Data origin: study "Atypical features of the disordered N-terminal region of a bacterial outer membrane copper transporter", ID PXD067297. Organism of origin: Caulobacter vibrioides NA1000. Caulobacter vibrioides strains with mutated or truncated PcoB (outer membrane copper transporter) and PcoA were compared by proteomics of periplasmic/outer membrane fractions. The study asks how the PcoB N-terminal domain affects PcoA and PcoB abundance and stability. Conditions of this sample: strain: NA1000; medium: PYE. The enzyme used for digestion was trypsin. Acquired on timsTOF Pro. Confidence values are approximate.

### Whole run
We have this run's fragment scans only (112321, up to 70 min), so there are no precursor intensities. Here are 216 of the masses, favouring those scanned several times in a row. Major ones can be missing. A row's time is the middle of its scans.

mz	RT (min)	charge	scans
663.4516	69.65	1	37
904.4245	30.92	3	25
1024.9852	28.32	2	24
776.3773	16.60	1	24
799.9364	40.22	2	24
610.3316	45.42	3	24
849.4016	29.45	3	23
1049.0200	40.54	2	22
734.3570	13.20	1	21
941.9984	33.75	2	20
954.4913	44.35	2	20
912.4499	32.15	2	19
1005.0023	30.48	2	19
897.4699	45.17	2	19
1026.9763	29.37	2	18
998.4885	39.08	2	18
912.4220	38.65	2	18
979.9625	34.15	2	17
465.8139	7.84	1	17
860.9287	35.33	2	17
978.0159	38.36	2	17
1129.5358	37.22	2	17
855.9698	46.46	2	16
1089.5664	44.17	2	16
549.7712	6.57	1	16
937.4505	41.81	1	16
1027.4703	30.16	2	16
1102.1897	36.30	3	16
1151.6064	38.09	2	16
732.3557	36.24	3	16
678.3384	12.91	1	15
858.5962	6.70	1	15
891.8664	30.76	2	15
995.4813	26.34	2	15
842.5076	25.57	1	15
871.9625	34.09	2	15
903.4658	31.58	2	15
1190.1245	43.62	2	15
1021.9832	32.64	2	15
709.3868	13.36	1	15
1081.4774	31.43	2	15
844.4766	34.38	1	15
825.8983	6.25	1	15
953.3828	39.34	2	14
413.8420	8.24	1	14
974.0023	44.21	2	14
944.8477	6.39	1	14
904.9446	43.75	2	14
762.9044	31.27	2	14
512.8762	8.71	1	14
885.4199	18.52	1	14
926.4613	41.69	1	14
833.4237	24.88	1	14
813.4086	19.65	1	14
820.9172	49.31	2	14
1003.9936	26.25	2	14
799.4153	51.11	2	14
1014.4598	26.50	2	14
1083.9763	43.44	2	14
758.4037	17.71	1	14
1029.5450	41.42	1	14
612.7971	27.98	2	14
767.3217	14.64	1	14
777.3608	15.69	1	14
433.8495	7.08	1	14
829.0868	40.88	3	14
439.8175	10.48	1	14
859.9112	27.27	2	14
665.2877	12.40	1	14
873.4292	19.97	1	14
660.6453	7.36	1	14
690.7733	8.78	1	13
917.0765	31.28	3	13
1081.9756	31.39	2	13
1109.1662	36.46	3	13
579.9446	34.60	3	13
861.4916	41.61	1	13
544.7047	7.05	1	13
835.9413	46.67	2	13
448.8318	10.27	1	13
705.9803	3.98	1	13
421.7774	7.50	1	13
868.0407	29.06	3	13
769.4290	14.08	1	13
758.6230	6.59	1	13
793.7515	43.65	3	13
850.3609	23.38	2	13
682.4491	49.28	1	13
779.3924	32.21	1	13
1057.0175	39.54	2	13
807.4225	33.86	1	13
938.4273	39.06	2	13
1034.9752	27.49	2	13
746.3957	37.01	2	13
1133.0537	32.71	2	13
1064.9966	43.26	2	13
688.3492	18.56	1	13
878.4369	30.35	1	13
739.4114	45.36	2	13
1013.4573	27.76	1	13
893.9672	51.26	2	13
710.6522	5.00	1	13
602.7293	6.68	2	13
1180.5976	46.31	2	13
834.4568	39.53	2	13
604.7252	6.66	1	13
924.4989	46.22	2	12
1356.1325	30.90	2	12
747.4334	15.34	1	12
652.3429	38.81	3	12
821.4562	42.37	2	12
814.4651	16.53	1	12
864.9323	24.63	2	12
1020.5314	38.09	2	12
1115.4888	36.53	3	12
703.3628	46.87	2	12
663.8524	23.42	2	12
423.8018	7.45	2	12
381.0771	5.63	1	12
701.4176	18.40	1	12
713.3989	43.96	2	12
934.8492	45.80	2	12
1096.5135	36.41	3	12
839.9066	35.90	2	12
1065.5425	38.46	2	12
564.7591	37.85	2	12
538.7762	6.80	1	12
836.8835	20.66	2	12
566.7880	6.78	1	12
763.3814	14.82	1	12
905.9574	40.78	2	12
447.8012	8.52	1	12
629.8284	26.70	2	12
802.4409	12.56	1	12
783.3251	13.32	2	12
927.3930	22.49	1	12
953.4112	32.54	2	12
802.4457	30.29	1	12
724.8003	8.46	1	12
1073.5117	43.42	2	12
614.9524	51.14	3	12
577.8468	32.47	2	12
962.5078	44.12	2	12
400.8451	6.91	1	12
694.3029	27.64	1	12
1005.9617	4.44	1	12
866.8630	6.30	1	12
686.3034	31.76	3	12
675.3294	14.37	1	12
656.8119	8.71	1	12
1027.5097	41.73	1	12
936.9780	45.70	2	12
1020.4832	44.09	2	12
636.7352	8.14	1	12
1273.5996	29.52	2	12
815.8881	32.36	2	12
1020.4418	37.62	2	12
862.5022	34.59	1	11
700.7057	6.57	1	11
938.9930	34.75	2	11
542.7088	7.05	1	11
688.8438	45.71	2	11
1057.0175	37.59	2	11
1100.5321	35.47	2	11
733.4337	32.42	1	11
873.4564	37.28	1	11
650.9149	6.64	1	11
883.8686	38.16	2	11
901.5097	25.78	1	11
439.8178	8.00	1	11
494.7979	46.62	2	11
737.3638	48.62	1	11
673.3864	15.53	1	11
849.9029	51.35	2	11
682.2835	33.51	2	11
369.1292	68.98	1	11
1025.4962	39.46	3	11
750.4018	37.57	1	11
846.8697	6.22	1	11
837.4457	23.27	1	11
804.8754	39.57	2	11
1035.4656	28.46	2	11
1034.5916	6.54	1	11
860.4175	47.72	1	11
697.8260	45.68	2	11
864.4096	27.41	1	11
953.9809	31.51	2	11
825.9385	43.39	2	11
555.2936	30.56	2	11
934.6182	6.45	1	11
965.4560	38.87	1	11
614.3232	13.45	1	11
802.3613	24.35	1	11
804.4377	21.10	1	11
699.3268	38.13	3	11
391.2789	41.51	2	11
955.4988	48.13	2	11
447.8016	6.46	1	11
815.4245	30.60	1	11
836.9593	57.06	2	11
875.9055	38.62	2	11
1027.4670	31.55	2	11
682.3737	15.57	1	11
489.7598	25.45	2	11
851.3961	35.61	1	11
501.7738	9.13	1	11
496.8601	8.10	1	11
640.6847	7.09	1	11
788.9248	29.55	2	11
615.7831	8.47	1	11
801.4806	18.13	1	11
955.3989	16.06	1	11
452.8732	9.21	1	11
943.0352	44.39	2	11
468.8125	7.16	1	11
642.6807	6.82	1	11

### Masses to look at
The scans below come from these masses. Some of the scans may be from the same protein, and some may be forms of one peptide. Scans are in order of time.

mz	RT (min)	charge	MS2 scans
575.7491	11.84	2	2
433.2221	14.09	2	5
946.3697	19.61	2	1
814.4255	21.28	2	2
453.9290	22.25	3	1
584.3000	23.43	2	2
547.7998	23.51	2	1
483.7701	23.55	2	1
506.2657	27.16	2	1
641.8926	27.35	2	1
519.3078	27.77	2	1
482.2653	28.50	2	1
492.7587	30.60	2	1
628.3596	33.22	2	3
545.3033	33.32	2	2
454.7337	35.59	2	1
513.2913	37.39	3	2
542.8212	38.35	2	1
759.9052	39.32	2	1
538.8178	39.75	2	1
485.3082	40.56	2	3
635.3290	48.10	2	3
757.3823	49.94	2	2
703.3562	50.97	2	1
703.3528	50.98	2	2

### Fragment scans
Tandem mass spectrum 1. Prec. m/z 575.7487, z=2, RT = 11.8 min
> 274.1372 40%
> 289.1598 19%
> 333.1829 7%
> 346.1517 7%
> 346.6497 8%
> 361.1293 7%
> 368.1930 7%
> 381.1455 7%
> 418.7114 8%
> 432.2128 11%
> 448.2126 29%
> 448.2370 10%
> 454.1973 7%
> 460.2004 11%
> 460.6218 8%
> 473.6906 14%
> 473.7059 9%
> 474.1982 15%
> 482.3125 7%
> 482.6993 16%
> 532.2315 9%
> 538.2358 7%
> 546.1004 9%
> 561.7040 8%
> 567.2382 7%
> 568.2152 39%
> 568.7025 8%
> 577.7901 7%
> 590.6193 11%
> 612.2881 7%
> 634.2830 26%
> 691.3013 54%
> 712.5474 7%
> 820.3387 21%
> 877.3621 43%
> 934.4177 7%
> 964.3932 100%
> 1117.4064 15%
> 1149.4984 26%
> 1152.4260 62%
Proposed peptide: SVSGEGGEDSAR (very strong)
Ions assigned:
m/z 964.3932: y_10
m/z 691.3013: y_7
m/z 877.3621: y_9
m/z 274.1372: b_3
m/z 448.2126: y_4
m/z 634.2830: y_6
m/z 820.3387: y_8
m/z 482.6993: y_10++
m/z 473.6906: y_10-H2O++
m/z 460.2004: b_5
m/z 532.2315: y_11++
m/z 346.1517: y_7++
m/z 333.1829: y_3
m/z 567.2382: p-NH3++

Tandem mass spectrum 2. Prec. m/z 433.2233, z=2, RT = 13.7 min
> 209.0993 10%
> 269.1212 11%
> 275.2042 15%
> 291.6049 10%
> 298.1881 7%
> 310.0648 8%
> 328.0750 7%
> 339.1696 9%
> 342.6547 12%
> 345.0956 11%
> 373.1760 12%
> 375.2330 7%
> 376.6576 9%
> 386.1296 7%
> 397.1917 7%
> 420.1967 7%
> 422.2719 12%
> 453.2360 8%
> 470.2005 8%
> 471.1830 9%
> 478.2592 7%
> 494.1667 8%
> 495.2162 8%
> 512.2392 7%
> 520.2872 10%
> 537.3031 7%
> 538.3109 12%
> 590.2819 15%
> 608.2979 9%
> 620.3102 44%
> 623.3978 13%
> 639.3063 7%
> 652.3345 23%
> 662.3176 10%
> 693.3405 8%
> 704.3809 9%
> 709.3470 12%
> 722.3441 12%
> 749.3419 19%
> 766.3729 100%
Proposed peptide: VNDDFKK (very strong)
Ions assigned:
m/z 766.3729: y_6
m/z 652.3345: y_5
m/z 749.3419: y_6-NH3
m/z 275.2042: y_2
m/z 422.2719: y_3
m/z 537.3031: y_4

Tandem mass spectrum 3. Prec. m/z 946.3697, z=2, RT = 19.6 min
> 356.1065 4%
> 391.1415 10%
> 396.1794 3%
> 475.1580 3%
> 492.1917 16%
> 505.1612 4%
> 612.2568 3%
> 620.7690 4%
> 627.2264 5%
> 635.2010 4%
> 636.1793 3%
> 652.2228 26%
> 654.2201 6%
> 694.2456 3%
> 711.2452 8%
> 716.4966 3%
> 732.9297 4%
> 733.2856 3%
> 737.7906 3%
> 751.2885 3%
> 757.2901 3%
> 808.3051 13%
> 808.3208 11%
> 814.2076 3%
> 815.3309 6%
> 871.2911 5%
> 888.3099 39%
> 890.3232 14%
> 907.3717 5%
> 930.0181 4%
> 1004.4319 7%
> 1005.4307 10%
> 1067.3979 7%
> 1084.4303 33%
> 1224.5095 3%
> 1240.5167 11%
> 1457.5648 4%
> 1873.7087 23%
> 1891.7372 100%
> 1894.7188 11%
Proposed peptide: QC(cam)HSNTC(cam)PVGVC(cam)TQDE (very strong)
Ions assigned:
m/z 1891.7372: p
m/z 888.3099: b_7
m/z 1084.4303: b_9
m/z 652.2228: y_5
m/z 492.1917: y_4
m/z 808.3208: y_7
m/z 1240.5167: b_11
m/z 391.1415: y_3
m/z 711.2452: b_6-NH3
m/z 1004.4319: y_9
m/z 1067.3979: b_9-NH3
m/z 815.3309: b_14++
m/z 627.2264: b_5
m/z 907.3717: y_8
m/z 871.2911: b_7-NH3
m/z 635.2010: y_5-NH3
m/z 620.7690: b_11++
m/z 612.2568: b_11-NH3++
m/z 475.1580: y_4-NH3
m/z 733.2856: y_6-H2O
m/z 751.2885: y_6

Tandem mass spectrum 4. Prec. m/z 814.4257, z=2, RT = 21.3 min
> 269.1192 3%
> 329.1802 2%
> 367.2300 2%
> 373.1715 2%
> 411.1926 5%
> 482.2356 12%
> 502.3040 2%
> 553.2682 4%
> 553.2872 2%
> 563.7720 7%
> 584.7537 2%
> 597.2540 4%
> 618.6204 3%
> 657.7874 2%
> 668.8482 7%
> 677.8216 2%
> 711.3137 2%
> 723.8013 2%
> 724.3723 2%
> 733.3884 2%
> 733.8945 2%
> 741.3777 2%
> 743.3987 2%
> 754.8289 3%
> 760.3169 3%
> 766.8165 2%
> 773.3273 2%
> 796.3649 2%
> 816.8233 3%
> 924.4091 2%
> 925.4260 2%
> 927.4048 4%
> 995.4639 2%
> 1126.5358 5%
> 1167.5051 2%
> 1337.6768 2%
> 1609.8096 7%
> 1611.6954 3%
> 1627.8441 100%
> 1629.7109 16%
Proposed peptide: YKPLPNGDNPNSAIK (strong)
Ions assigned:
m/z 1627.8441: p
m/z 563.7720: y_11++
m/z 668.8482: y_13++
m/z 1126.5358: y_11
m/z 743.3987: y_7
m/z 502.3040: b_4
m/z 741.3777: b_14++
m/z 724.3723: y_14-NH3++

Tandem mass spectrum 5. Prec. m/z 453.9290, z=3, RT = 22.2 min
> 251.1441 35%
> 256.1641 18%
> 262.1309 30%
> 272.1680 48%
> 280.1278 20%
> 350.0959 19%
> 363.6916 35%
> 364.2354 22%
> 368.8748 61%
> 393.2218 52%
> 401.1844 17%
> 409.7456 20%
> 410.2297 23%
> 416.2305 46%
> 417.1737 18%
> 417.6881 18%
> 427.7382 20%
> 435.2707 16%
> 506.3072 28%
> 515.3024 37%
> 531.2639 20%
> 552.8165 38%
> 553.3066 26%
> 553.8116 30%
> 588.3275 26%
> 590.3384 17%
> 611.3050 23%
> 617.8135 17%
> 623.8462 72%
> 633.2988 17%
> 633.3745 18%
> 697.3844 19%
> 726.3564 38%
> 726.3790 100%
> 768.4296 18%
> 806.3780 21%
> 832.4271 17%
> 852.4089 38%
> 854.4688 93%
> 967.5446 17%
Proposed peptide: IAAHIKPDLEPR (very strong)
Ions assigned:
m/z 726.3790: y_6
m/z 854.4688: y_7
m/z 623.8462: y_11++
m/z 368.8748: y_9+++
m/z 393.2218: b_4
m/z 272.1680: y_2
m/z 416.2305: y_11+++
m/z 552.8165: y_9++
m/z 363.6916: y_6++
m/z 506.3072: b_5
m/z 588.3275: y_10++
m/z 611.3050: y_5-H2O
m/z 427.7382: y_7++
m/z 256.1641: b_3
m/z 967.5446: y_8

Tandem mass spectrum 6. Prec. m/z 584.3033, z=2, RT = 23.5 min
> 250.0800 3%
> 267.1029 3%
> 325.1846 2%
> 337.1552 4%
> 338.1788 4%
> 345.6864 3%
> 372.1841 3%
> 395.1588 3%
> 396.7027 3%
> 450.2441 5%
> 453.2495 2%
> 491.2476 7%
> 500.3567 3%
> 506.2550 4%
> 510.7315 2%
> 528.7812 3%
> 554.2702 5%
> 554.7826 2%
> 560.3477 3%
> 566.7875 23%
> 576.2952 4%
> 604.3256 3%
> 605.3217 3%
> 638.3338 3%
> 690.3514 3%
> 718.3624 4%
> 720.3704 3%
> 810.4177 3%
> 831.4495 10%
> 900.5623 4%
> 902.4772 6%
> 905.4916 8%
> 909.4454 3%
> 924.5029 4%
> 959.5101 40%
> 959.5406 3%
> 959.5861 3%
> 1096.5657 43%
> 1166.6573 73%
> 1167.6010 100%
Proposed peptide: AHGALNIAMNR (very strong)
Ions assigned:
m/z 1167.6010: p
m/z 1096.5657: y_10
m/z 959.5101: y_9
m/z 831.4495: y_7
m/z 491.2476: y_4
m/z 902.4772: y_8
m/z 450.2441: b_5
m/z 718.3624: y_6
m/z 337.1552: b_4
m/z 604.3256: y_5

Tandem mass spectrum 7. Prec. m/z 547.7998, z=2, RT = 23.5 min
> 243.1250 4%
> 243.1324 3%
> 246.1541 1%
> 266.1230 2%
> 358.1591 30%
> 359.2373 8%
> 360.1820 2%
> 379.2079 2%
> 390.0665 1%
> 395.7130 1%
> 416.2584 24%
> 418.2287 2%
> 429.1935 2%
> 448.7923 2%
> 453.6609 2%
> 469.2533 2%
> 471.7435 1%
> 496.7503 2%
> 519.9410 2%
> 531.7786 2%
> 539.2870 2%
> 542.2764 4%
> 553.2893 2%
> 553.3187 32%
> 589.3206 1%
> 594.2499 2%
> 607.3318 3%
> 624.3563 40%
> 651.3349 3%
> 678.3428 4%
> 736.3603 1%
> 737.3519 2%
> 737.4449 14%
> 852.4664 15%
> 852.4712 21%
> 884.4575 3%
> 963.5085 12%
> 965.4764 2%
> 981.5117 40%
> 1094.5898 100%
Proposed peptide: IEDIAHGLAR (very strong)
Ions assigned:
m/z 1094.5898: p
m/z 981.5117: y_9
m/z 624.3563: y_6
m/z 553.3187: y_5
m/z 358.1591: b_3
m/z 416.2584: y_4
m/z 852.4664: y_8
m/z 737.4449: y_7
m/z 963.5085: y_9-H2O
m/z 359.2373: y_3
m/z 542.2764: b_5
m/z 243.1324: b_2
m/z 607.3318: y_6-NH3
m/z 379.2079: int. IAHG
m/z 418.2287: y_8-NH3++
m/z 266.1230: int. AHG
m/z 429.1935: int. EDIA
m/z 539.2870: p-NH3++
m/z 736.3603: b_7
m/z 246.1541: y_2

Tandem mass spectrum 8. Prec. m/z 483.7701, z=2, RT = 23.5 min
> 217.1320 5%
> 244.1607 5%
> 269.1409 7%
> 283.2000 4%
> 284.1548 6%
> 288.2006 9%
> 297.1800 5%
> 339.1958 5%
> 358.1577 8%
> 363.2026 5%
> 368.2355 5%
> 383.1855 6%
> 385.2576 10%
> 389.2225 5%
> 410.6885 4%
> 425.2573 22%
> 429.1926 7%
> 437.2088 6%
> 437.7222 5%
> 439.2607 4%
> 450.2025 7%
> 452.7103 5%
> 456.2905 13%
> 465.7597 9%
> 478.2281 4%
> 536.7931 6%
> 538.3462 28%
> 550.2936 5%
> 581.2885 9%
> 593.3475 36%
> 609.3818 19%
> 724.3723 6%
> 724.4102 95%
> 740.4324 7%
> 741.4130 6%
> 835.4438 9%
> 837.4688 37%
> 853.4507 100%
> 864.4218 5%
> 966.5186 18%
Proposed peptide: LEDAIHIR (very strong)
Ions assigned:
m/z 853.4507: y_7
m/z 724.4102: y_6
m/z 538.3462: y_4
m/z 425.2573: y_3
m/z 609.3818: y_5
m/z 835.4438: y_7-H2O
m/z 288.2006: y_2
m/z 358.1577: b_3
m/z 429.1926: b_4
m/z 437.2088: int. DAIH

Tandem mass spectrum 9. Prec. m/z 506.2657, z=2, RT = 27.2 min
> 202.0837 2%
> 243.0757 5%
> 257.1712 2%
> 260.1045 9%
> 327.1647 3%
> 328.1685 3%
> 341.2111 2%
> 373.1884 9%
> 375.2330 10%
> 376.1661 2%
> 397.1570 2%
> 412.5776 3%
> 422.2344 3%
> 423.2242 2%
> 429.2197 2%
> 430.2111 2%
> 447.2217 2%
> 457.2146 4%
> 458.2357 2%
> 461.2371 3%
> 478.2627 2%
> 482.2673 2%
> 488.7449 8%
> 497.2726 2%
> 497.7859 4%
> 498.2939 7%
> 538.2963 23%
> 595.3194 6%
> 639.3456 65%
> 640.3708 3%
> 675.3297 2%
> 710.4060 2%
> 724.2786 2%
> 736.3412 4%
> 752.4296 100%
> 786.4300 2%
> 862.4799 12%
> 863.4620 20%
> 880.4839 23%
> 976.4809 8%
Proposed peptide: MQLTYTVR (very strong)
Ions assigned:
m/z 752.4296: y_6
m/z 639.3456: y_5
m/z 880.4839: y_7
m/z 538.2963: y_4
m/z 863.4620: y_7-NH3
m/z 862.4799: y_7-H2O
m/z 375.2330: y_3
m/z 260.1045: b_2
m/z 373.1884: b_3
m/z 243.0757: b_2-NH3
m/z 457.2146: b_4-NH3

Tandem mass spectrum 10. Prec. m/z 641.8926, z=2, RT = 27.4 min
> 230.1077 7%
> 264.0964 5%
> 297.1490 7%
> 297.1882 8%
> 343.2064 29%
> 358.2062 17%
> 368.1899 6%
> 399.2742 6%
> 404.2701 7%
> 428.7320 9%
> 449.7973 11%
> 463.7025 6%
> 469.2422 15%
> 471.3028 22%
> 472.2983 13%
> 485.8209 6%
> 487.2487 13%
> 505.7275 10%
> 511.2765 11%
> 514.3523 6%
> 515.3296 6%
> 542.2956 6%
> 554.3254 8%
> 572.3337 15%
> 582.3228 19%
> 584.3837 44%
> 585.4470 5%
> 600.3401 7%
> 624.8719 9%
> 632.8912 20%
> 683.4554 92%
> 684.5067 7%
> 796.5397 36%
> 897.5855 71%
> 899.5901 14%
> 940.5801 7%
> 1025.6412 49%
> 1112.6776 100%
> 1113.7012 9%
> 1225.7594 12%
Proposed peptide: GLSGATIVIKPAR (very strong)
Ions assigned:
m/z 1112.6776: y_11
m/z 683.4554: y_6
m/z 897.5855: y_8
m/z 1025.6412: y_10
m/z 584.3837: y_5
m/z 796.5397: y_7
m/z 343.2064: y_3
m/z 471.3028: y_4
m/z 632.8912: p-H2O++
m/z 582.3228: b_7-H2O
m/z 469.2422: b_6-H2O
m/z 487.2487: b_6
m/z 1225.7594: y_12
m/z 940.5801: b_10
m/z 600.3401: b_7
m/z 368.1899: b_5-H2O

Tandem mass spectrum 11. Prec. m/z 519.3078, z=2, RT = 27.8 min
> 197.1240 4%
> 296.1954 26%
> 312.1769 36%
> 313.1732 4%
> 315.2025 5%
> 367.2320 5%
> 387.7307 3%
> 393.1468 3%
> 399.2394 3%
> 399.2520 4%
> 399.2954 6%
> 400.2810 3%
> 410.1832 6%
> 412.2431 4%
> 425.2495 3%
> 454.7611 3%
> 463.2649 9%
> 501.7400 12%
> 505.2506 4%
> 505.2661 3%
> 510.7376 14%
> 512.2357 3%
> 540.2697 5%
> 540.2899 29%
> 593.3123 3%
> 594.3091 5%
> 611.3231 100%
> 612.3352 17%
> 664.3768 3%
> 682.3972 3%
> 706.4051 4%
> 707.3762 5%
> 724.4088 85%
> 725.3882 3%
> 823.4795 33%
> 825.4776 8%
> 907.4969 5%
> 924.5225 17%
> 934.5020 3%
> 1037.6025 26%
Proposed peptide: LTVLAIDHR (very strong)
Ions assigned:
m/z 611.3231: y_5
m/z 724.4088: y_6
m/z 312.1769: y_2
m/z 823.4795: y_7
m/z 540.2899: y_4
m/z 1037.6025: p
m/z 296.1954: b_3-H2O
m/z 924.5225: y_8
m/z 410.1832: y_3-NH3
m/z 907.4969: y_8-NH3
m/z 707.3762: y_6-NH3
m/z 412.2431: y_7++
m/z 706.4051: y_6-H2O
m/z 593.3123: y_5-H2O

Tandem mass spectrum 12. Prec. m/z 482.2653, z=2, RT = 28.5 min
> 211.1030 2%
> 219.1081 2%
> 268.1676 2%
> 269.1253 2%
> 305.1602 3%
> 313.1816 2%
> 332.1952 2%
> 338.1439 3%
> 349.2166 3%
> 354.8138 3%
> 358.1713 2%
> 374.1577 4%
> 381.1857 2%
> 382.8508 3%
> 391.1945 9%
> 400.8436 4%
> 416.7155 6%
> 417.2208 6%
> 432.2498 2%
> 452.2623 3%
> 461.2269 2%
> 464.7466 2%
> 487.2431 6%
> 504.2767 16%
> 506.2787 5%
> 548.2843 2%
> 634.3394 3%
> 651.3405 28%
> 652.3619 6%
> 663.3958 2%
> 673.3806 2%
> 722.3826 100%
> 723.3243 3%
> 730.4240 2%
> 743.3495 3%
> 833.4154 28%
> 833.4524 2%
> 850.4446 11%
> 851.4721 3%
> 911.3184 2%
Proposed peptide: LQAFLSER (very strong)
Ions assigned:
m/z 722.3826: y_6
m/z 833.4154: y_7-NH3
m/z 651.3405: y_5
m/z 504.2767: y_4
m/z 850.4446: y_7
m/z 391.1945: y_3
m/z 487.2431: y_4-NH3
m/z 417.2208: y_7-H2O++ iso1
m/z 416.7155: y_7-H2O++
m/z 313.1816: b_3
m/z 332.1952: int. AFL

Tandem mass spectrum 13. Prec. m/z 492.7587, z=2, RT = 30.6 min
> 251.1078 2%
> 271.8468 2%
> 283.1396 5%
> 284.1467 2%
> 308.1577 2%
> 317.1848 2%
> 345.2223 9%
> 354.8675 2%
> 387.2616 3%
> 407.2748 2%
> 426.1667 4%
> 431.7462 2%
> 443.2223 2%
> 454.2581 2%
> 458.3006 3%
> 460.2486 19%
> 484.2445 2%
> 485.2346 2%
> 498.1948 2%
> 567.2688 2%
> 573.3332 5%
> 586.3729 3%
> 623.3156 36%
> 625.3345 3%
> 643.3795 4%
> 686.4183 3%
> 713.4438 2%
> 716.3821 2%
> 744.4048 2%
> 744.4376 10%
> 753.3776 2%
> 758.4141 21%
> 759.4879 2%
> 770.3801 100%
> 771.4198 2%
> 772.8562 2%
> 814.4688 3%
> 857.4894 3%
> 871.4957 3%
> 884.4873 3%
Proposed peptide: TIFYDVAR (very strong)
Ions assigned:
m/z 770.3801: y_6
m/z 623.3156: y_5
m/z 460.2486: y_4
m/z 345.2223: y_3
m/z 426.1667: int. FYD
m/z 443.2223: y_4-NH3
m/z 484.2445: p-NH3++

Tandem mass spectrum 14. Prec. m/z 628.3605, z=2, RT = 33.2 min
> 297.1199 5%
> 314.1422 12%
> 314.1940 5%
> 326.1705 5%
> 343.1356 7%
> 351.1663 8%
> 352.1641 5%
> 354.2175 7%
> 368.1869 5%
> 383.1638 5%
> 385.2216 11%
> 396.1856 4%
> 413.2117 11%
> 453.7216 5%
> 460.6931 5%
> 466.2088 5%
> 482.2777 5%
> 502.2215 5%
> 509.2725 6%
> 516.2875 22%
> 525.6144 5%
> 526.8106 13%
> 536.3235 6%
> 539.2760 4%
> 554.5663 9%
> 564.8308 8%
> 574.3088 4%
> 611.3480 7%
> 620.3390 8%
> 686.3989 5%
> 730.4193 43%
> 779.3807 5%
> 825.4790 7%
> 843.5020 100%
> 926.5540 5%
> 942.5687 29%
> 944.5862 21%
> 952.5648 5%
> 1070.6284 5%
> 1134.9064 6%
Proposed peptide: ANQVLTLNNLR (very strong)
Ions assigned:
m/z 843.5020: y_7
m/z 730.4193: y_6
m/z 942.5687: y_8
m/z 516.2875: y_4
m/z 526.8106: y_9-H2O++
m/z 314.1422: b_3
m/z 413.2117: b_4
m/z 385.2216: y_3-NH3
m/z 509.2725: b_5-NH3
m/z 297.1199: b_3-NH3
m/z 1070.6284: y_9
m/z 396.1856: b_4-NH3

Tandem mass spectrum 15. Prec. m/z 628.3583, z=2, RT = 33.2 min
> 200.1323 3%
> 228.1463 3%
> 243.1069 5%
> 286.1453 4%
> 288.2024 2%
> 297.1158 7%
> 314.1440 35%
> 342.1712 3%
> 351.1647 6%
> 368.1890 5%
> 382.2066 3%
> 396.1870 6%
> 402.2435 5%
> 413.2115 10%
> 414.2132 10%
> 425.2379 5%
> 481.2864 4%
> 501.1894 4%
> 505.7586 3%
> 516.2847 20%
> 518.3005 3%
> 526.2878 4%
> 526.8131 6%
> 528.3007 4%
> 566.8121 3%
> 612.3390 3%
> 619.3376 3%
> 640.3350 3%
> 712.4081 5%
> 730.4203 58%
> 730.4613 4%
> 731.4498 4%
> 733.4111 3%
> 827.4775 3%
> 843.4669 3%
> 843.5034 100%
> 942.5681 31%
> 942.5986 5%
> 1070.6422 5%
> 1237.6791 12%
The same precursor as scan 14 and at about the same time. Shared peaks include scan 14's b_3, b_4, y_4, y_6, y_7, y_8 and y_9.
Proposed peptide: ANQVLTLNNLR (very strong)
Ions assigned:
m/z 843.5034: y_7
m/z 730.4203: y_6
m/z 314.1440: b_3
m/z 942.5681: y_8
m/z 516.2847: y_4
m/z 413.2115: b_4
m/z 297.1158: b_3-NH3
m/z 526.8131: y_9-H2O++
m/z 396.1870: b_4-NH3
m/z 243.1069: int. NQ
m/z 712.4081: y_6-H2O
m/z 1070.6422: y_9
m/z 402.2435: y_3
m/z 286.1453: a_3
m/z 526.2878: b_5
m/z 612.3390: y_5-NH3
m/z 288.2024: y_2

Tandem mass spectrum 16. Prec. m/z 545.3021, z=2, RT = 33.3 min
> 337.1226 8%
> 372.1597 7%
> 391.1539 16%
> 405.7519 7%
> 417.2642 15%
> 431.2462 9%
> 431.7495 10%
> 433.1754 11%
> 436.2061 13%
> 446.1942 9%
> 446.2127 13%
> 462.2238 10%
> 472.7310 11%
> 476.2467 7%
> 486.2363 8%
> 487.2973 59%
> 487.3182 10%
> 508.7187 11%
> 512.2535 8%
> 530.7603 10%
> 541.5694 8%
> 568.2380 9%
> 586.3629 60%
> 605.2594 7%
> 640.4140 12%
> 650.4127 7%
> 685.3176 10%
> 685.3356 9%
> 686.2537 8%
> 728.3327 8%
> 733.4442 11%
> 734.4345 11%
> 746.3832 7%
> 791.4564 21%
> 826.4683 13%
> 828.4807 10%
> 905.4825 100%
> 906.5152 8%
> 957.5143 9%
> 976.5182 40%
Proposed peptide: IADGFVAAVAR (very strong)
Ions assigned:
m/z 905.4825: y_9
m/z 586.3629: y_6
m/z 487.2973: y_5
m/z 976.5182: y_10
m/z 486.2363: b_5-H2O

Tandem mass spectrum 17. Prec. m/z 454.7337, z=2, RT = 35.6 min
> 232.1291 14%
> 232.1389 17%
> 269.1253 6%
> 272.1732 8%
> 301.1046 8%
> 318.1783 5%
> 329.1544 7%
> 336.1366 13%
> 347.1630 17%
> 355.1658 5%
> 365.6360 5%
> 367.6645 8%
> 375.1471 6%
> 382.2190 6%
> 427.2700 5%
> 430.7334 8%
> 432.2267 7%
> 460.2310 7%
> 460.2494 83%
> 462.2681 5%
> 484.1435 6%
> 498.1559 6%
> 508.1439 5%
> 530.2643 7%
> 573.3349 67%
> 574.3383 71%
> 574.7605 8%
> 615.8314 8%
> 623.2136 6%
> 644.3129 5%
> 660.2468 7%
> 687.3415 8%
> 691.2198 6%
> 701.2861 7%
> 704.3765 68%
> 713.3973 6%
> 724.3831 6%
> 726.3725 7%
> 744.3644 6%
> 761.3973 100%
Proposed peptide: FGMLLDGR (very strong)
Ions assigned:
m/z 761.3973: y_7
m/z 460.2494: y_4
m/z 704.3765: y_6
m/z 573.3349: y_5
m/z 232.1389: y_2
m/z 347.1630: y_3
m/z 336.1366: b_3
m/z 687.3415: y_6-NH3
m/z 329.1544: y_3-H2O
m/z 744.3644: y_7-NH3

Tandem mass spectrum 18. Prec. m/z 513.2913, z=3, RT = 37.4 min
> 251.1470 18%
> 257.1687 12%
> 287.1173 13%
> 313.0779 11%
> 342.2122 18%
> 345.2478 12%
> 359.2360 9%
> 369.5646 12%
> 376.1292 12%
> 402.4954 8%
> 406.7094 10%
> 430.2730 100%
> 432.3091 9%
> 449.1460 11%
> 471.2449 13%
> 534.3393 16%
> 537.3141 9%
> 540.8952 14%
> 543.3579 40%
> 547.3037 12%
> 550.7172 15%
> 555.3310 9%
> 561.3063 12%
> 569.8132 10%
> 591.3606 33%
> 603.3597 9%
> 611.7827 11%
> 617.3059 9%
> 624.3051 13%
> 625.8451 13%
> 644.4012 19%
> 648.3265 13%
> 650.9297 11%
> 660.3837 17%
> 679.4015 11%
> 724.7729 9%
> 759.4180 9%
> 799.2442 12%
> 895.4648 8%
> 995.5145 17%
Proposed peptide: IHILGGSTDTIAALR (very strong)
Ions assigned:
m/z 430.2730: y_4
m/z 543.3579: y_5
m/z 591.3606: b_6
m/z 644.4012: y_6
m/z 251.1470: b_2
m/z 342.2122: y_3-NH3
m/z 995.5145: b_10
m/z 660.3837: b_7-H2O
m/z 534.3393: b_5
m/z 625.8451: b_13++
m/z 359.2360: y_3
m/z 759.4180: y_7

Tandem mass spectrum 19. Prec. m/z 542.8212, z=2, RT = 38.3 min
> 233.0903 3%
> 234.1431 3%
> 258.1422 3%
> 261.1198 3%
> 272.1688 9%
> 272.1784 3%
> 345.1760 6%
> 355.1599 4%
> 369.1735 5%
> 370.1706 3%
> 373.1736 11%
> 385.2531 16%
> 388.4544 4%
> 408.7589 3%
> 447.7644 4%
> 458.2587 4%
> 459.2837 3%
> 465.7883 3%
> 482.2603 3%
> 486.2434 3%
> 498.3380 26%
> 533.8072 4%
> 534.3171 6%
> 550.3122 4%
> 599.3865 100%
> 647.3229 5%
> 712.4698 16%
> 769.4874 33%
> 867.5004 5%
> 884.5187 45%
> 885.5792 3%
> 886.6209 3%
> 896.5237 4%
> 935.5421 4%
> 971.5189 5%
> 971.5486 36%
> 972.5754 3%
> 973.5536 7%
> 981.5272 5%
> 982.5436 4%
Proposed peptide: LSDGLTILPR (very strong)
Ions assigned:
m/z 599.3865: y_5
m/z 884.5187: y_8
m/z 971.5486: y_9
m/z 769.4874: y_7
m/z 498.3380: y_4
m/z 385.2531: y_3
m/z 712.4698: y_6
m/z 373.1736: b_4
m/z 272.1688: y_2
m/z 345.1760: a_4
m/z 867.5004: y_8-NH3
m/z 533.8072: p-H2O++
m/z 355.1599: b_4-H2O

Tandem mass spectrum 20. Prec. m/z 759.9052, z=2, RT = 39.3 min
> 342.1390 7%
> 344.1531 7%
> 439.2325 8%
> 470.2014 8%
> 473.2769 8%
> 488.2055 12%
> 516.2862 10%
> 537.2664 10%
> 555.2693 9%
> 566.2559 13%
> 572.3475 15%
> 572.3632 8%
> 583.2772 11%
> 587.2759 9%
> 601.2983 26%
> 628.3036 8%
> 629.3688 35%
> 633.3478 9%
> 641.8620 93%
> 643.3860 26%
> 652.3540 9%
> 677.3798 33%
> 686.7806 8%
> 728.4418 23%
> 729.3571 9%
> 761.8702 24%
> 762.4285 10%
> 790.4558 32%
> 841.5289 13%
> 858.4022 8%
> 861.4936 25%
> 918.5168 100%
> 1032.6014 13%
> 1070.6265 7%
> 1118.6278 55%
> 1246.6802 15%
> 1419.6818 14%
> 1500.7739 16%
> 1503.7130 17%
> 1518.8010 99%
Proposed peptide: GSAGQSLGAFAVQGLR (very strong)
Ions assigned:
m/z 918.5168: y_9
m/z 1518.8010: p
m/z 1118.6278: y_11
m/z 790.4558: y_7
m/z 643.3860: y_6
m/z 601.2983: b_7
m/z 861.4936: y_8
m/z 1246.6802: y_12
m/z 572.3475: y_5
m/z 488.2055: b_6
m/z 583.2772: b_7-H2O
m/z 652.3540: y_13++
m/z 729.3571: b_9
m/z 470.2014: b_6-H2O
m/z 858.4022: b_10-H2O
m/z 473.2769: y_4
m/z 344.1531: int. SAGQ

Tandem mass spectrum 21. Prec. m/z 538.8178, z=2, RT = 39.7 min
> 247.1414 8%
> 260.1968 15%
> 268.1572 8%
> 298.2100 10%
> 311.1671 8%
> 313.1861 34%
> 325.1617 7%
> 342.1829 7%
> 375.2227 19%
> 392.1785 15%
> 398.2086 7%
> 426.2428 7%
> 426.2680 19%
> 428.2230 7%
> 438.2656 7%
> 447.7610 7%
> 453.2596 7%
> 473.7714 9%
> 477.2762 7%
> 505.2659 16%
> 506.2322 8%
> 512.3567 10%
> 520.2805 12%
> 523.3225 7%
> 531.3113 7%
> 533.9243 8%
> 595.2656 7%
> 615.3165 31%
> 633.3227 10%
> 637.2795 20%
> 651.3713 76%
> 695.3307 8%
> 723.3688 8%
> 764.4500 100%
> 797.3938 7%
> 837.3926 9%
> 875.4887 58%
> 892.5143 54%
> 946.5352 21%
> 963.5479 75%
Proposed peptide: LAQLIYDLK (very strong)
Ions assigned:
m/z 764.4500: y_6
m/z 651.3713: y_5
m/z 963.5479: y_8
m/z 875.4887: y_7-NH3
m/z 892.5143: y_7
m/z 313.1861: b_3
m/z 946.5352: y_8-NH3
m/z 426.2680: b_4
m/z 375.2227: y_3
m/z 505.2659: int. LIYD
m/z 260.1968: y_2
m/z 392.1785: int. IYD
m/z 520.2805: y_4-H2O
m/z 473.7714: y_8-NH3++

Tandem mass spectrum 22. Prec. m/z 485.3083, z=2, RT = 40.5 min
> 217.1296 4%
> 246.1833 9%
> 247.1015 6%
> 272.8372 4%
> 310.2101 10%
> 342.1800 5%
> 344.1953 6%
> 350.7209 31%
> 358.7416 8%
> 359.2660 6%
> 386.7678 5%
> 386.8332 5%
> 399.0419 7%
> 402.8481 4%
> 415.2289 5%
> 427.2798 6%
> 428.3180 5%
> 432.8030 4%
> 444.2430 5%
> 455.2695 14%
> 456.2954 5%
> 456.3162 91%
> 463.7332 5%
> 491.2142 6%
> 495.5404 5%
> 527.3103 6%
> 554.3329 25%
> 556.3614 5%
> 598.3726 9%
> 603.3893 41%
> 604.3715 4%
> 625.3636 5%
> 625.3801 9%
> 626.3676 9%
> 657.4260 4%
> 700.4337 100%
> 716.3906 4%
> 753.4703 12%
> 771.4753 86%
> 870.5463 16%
Proposed peptide: VVAPFPIVK (very strong)
Ions assigned:
m/z 700.4337: y_6
m/z 456.3162: y_4
m/z 771.4753: y_7
m/z 603.3893: y_5
m/z 350.7209: y_6++
m/z 554.3329: int. PFPIV
m/z 870.5463: y_8
m/z 310.2101: int. PIV
m/z 246.1833: y_2
m/z 359.2660: y_3
m/z 342.1800: int. PFP

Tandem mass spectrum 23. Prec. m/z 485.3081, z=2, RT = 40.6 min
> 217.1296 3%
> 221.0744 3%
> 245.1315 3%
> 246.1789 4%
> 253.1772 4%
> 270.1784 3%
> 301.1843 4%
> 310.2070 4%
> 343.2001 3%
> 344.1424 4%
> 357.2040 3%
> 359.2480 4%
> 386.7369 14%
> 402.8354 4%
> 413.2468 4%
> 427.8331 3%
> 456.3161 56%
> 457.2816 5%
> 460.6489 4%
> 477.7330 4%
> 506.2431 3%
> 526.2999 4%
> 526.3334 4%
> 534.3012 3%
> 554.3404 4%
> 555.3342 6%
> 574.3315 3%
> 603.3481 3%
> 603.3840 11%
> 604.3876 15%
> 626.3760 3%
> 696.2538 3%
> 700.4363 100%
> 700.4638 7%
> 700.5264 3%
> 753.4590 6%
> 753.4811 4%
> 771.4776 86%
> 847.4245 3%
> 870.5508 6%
The same precursor as scan 22 and at about the same time. The peaks in common include scan 22's y_2, y_4, y_5, y_6, y_7 and y_8.
Proposed peptide: VVAPFPIVK (very strong)
Ions assigned:
m/z 700.4363: y_6
m/z 771.4776: y_7
m/z 456.3161: y_4
m/z 603.3840: y_5
m/z 870.5508: y_8
m/z 457.2816: int. FPIV
m/z 246.1789: y_2
m/z 270.1784: b_3

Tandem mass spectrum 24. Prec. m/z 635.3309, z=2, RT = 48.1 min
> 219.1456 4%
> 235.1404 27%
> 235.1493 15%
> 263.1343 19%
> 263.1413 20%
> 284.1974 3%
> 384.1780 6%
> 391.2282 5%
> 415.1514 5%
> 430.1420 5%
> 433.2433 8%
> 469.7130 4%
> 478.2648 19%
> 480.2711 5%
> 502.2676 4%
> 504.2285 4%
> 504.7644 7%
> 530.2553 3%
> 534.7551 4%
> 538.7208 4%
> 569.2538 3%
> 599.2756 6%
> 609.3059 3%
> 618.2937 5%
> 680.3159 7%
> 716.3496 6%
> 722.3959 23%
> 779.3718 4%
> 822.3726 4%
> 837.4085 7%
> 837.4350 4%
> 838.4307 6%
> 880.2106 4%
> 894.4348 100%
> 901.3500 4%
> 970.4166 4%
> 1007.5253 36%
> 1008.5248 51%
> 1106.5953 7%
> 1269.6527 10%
Proposed peptide: YVIGDMISPFK (very strong)
Ions assigned:
m/z 894.4348: y_8
m/z 1007.5253: y_9
m/z 235.1404: a_2
m/z 722.3959: y_6
m/z 263.1413: b_2
m/z 478.2648: y_4
m/z 1269.6527: p
m/z 433.2433: b_4
m/z 1106.5953: y_10
m/z 837.4085: y_7
m/z 391.2282: y_3
m/z 530.2553: b_5-H2O

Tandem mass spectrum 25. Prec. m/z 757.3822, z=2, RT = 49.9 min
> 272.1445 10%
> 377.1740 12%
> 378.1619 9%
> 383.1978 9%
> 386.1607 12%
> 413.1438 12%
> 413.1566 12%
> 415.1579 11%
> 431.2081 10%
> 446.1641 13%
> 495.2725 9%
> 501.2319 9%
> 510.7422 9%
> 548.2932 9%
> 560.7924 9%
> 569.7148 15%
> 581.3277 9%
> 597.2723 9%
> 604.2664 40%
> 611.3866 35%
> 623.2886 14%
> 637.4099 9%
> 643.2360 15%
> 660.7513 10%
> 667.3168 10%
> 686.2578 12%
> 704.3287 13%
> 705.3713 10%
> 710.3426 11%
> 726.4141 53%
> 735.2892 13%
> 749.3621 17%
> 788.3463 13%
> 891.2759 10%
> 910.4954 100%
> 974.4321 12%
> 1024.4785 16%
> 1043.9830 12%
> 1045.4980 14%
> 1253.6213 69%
Proposed peptide: RLDLLDPSPMDIE (moderate)
Ions assigned:
m/z 910.4954: b_8
m/z 1253.6213: b_11
m/z 726.4141: b_6
m/z 604.2664: y_5
m/z 611.3866: b_5
m/z 788.3463: y_7
m/z 560.7924: b_10-H2O++
m/z 495.2725: b_9-H2O++

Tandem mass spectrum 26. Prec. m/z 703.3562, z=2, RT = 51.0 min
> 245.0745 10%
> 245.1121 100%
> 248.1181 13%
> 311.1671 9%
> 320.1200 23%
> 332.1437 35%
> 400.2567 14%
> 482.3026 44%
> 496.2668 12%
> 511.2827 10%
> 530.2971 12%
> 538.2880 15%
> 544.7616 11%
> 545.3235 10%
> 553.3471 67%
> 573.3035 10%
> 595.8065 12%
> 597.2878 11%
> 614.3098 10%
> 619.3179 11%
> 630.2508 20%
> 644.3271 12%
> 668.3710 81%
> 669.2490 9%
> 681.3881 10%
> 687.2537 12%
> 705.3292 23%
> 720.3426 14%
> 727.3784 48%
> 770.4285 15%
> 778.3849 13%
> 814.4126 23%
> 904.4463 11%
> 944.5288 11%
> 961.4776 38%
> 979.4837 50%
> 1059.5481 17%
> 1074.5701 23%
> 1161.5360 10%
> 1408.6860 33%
Proposed peptide: FVTPGMSLGALSPE (moderate)
Ions assigned:
m/z 245.1121: y_2
m/z 668.3710: y_7-H2O
m/z 961.4776: b_10
m/z 332.1437: y_3
m/z 1074.5701: b_11
m/z 720.3426: b_7
m/z 904.4463: y_9

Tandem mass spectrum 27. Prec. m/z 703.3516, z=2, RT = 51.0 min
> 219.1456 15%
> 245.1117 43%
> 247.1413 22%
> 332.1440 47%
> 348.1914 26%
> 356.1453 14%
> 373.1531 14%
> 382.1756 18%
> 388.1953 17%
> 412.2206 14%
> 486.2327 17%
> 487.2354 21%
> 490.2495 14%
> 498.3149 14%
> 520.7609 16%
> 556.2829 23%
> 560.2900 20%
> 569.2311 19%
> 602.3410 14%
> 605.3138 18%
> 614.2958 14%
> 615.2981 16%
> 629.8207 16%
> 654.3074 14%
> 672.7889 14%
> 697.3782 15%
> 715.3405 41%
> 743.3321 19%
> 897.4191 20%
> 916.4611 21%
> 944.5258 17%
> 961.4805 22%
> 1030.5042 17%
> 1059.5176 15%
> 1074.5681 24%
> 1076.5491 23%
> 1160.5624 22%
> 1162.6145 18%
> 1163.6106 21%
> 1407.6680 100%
Proposed peptide: FVTPGMSLGALSPE (moderate)
Ions assigned:
m/z 332.1440: y_3
m/z 245.1117: y_2
m/z 348.1914: b_3
m/z 1074.5681: b_11
m/z 247.1413: b_2
m/z 961.4805: b_10
m/z 615.2981: b_6-H2O
m/z 219.1456: a_2
m/z 373.1531: int. PGMS

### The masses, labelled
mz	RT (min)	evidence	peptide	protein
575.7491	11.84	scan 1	SVSGEGGEDSAR	gltB
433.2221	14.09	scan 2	VNDDFKK	kup
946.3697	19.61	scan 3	QC(cam)HSNTC(cam)PVGVC(cam)TQDE	gltB
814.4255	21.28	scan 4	YKPLPNGDNPNSAIK	gltB
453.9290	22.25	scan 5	IAAHIKPDLEPR	HD family metal-dependent phosphohydrolase (A0A0H3ICY6)
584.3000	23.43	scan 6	AHGALNIAMNR	gltB
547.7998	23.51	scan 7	IEDIAHGLAR	HD family metal-dependent phosphohydrolase (A0A0H3ICY6)
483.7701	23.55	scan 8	LEDAIHIR	HD family metal-dependent phosphohydrolase (A0A0H3ICY6)
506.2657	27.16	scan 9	MQLTYTVR	gltB
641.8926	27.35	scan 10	GLSGATIVIKPAR	gltB
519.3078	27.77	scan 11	LTVLAIDHR	iolC
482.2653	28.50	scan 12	LQAFLSER	iolC
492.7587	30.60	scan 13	TIFYDVAR	iolC
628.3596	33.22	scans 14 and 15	ANQVLTLNNLR	gltB
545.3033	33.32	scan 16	IADGFVAAVAR	Repair PSII-family membrane protein (A0A0H3CFA7)
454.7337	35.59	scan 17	FGMLLDGR	iolC
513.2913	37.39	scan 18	IHILGGSTDTIAALR	iolC
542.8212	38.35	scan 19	LSDGLTILPR	Repair PSII-family membrane protein (A0A0H3CFA7)
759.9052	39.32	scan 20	GSAGQSLGAFAVQGLR	gltB
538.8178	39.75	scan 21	LAQLIYDLK	gltB
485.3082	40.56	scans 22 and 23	VVAPFPIVK	iolC
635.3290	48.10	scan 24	YVIGDMISPFK	HD family metal-dependent phosphohydrolase (A0A0H3ICY6)
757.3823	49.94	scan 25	RLDLLDPSPMDIE (uncertain)	HD family metal-dependent phosphohydrolase (A0A0H3ICY6), if the peptide is right
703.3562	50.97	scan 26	FVTPGMSLGALSPE (uncertain)	gltB, if the peptide is right
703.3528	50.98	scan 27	FVTPGMSLGALSPE (uncertain)	gltB, if the peptide is right

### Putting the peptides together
- Scans 1, 3, 4, 6, 9, 10, 14, 15, 20 and 21: 9 peptides of Glutamate synthase [NADPH] large chain (gltB, A0A0H3CDU5). These scans cover residues 896-906, 911-937, 1009-1017, 1081-1091, 1136-1151, 1258-1265, 1299-1314 and 1328-1340 of its 1508 residues. Scans 26 and 27 may belong here too.
- Scans 5, 7, 8 and 24: 4 peptides of HD family metal-dependent phosphohydrolase (CCNA_03892, A0A0H3ICY6). These scans cover residues 35-44, 70-81, 94-104 and 118-125 of its 214 residues. Scan 25 may belong here too.
- Scans 11, 12, 13, 17, 18, 22 and 23: 6 peptides of 5-dehydro-2-deoxygluconokinase IolC (iolC, A0A0H3C6B4). These scans cover residues 217-231, 328-335, 363-371, 410-417, 582-590 and 597-604 of its 642 residues.
- Scans 16 and 19: 2 peptides of Repair PSII-family membrane protein (CCNA_03570, A0A0H3CFA7). These scans cover residues 190-200 and 219-228 of its 229 residues.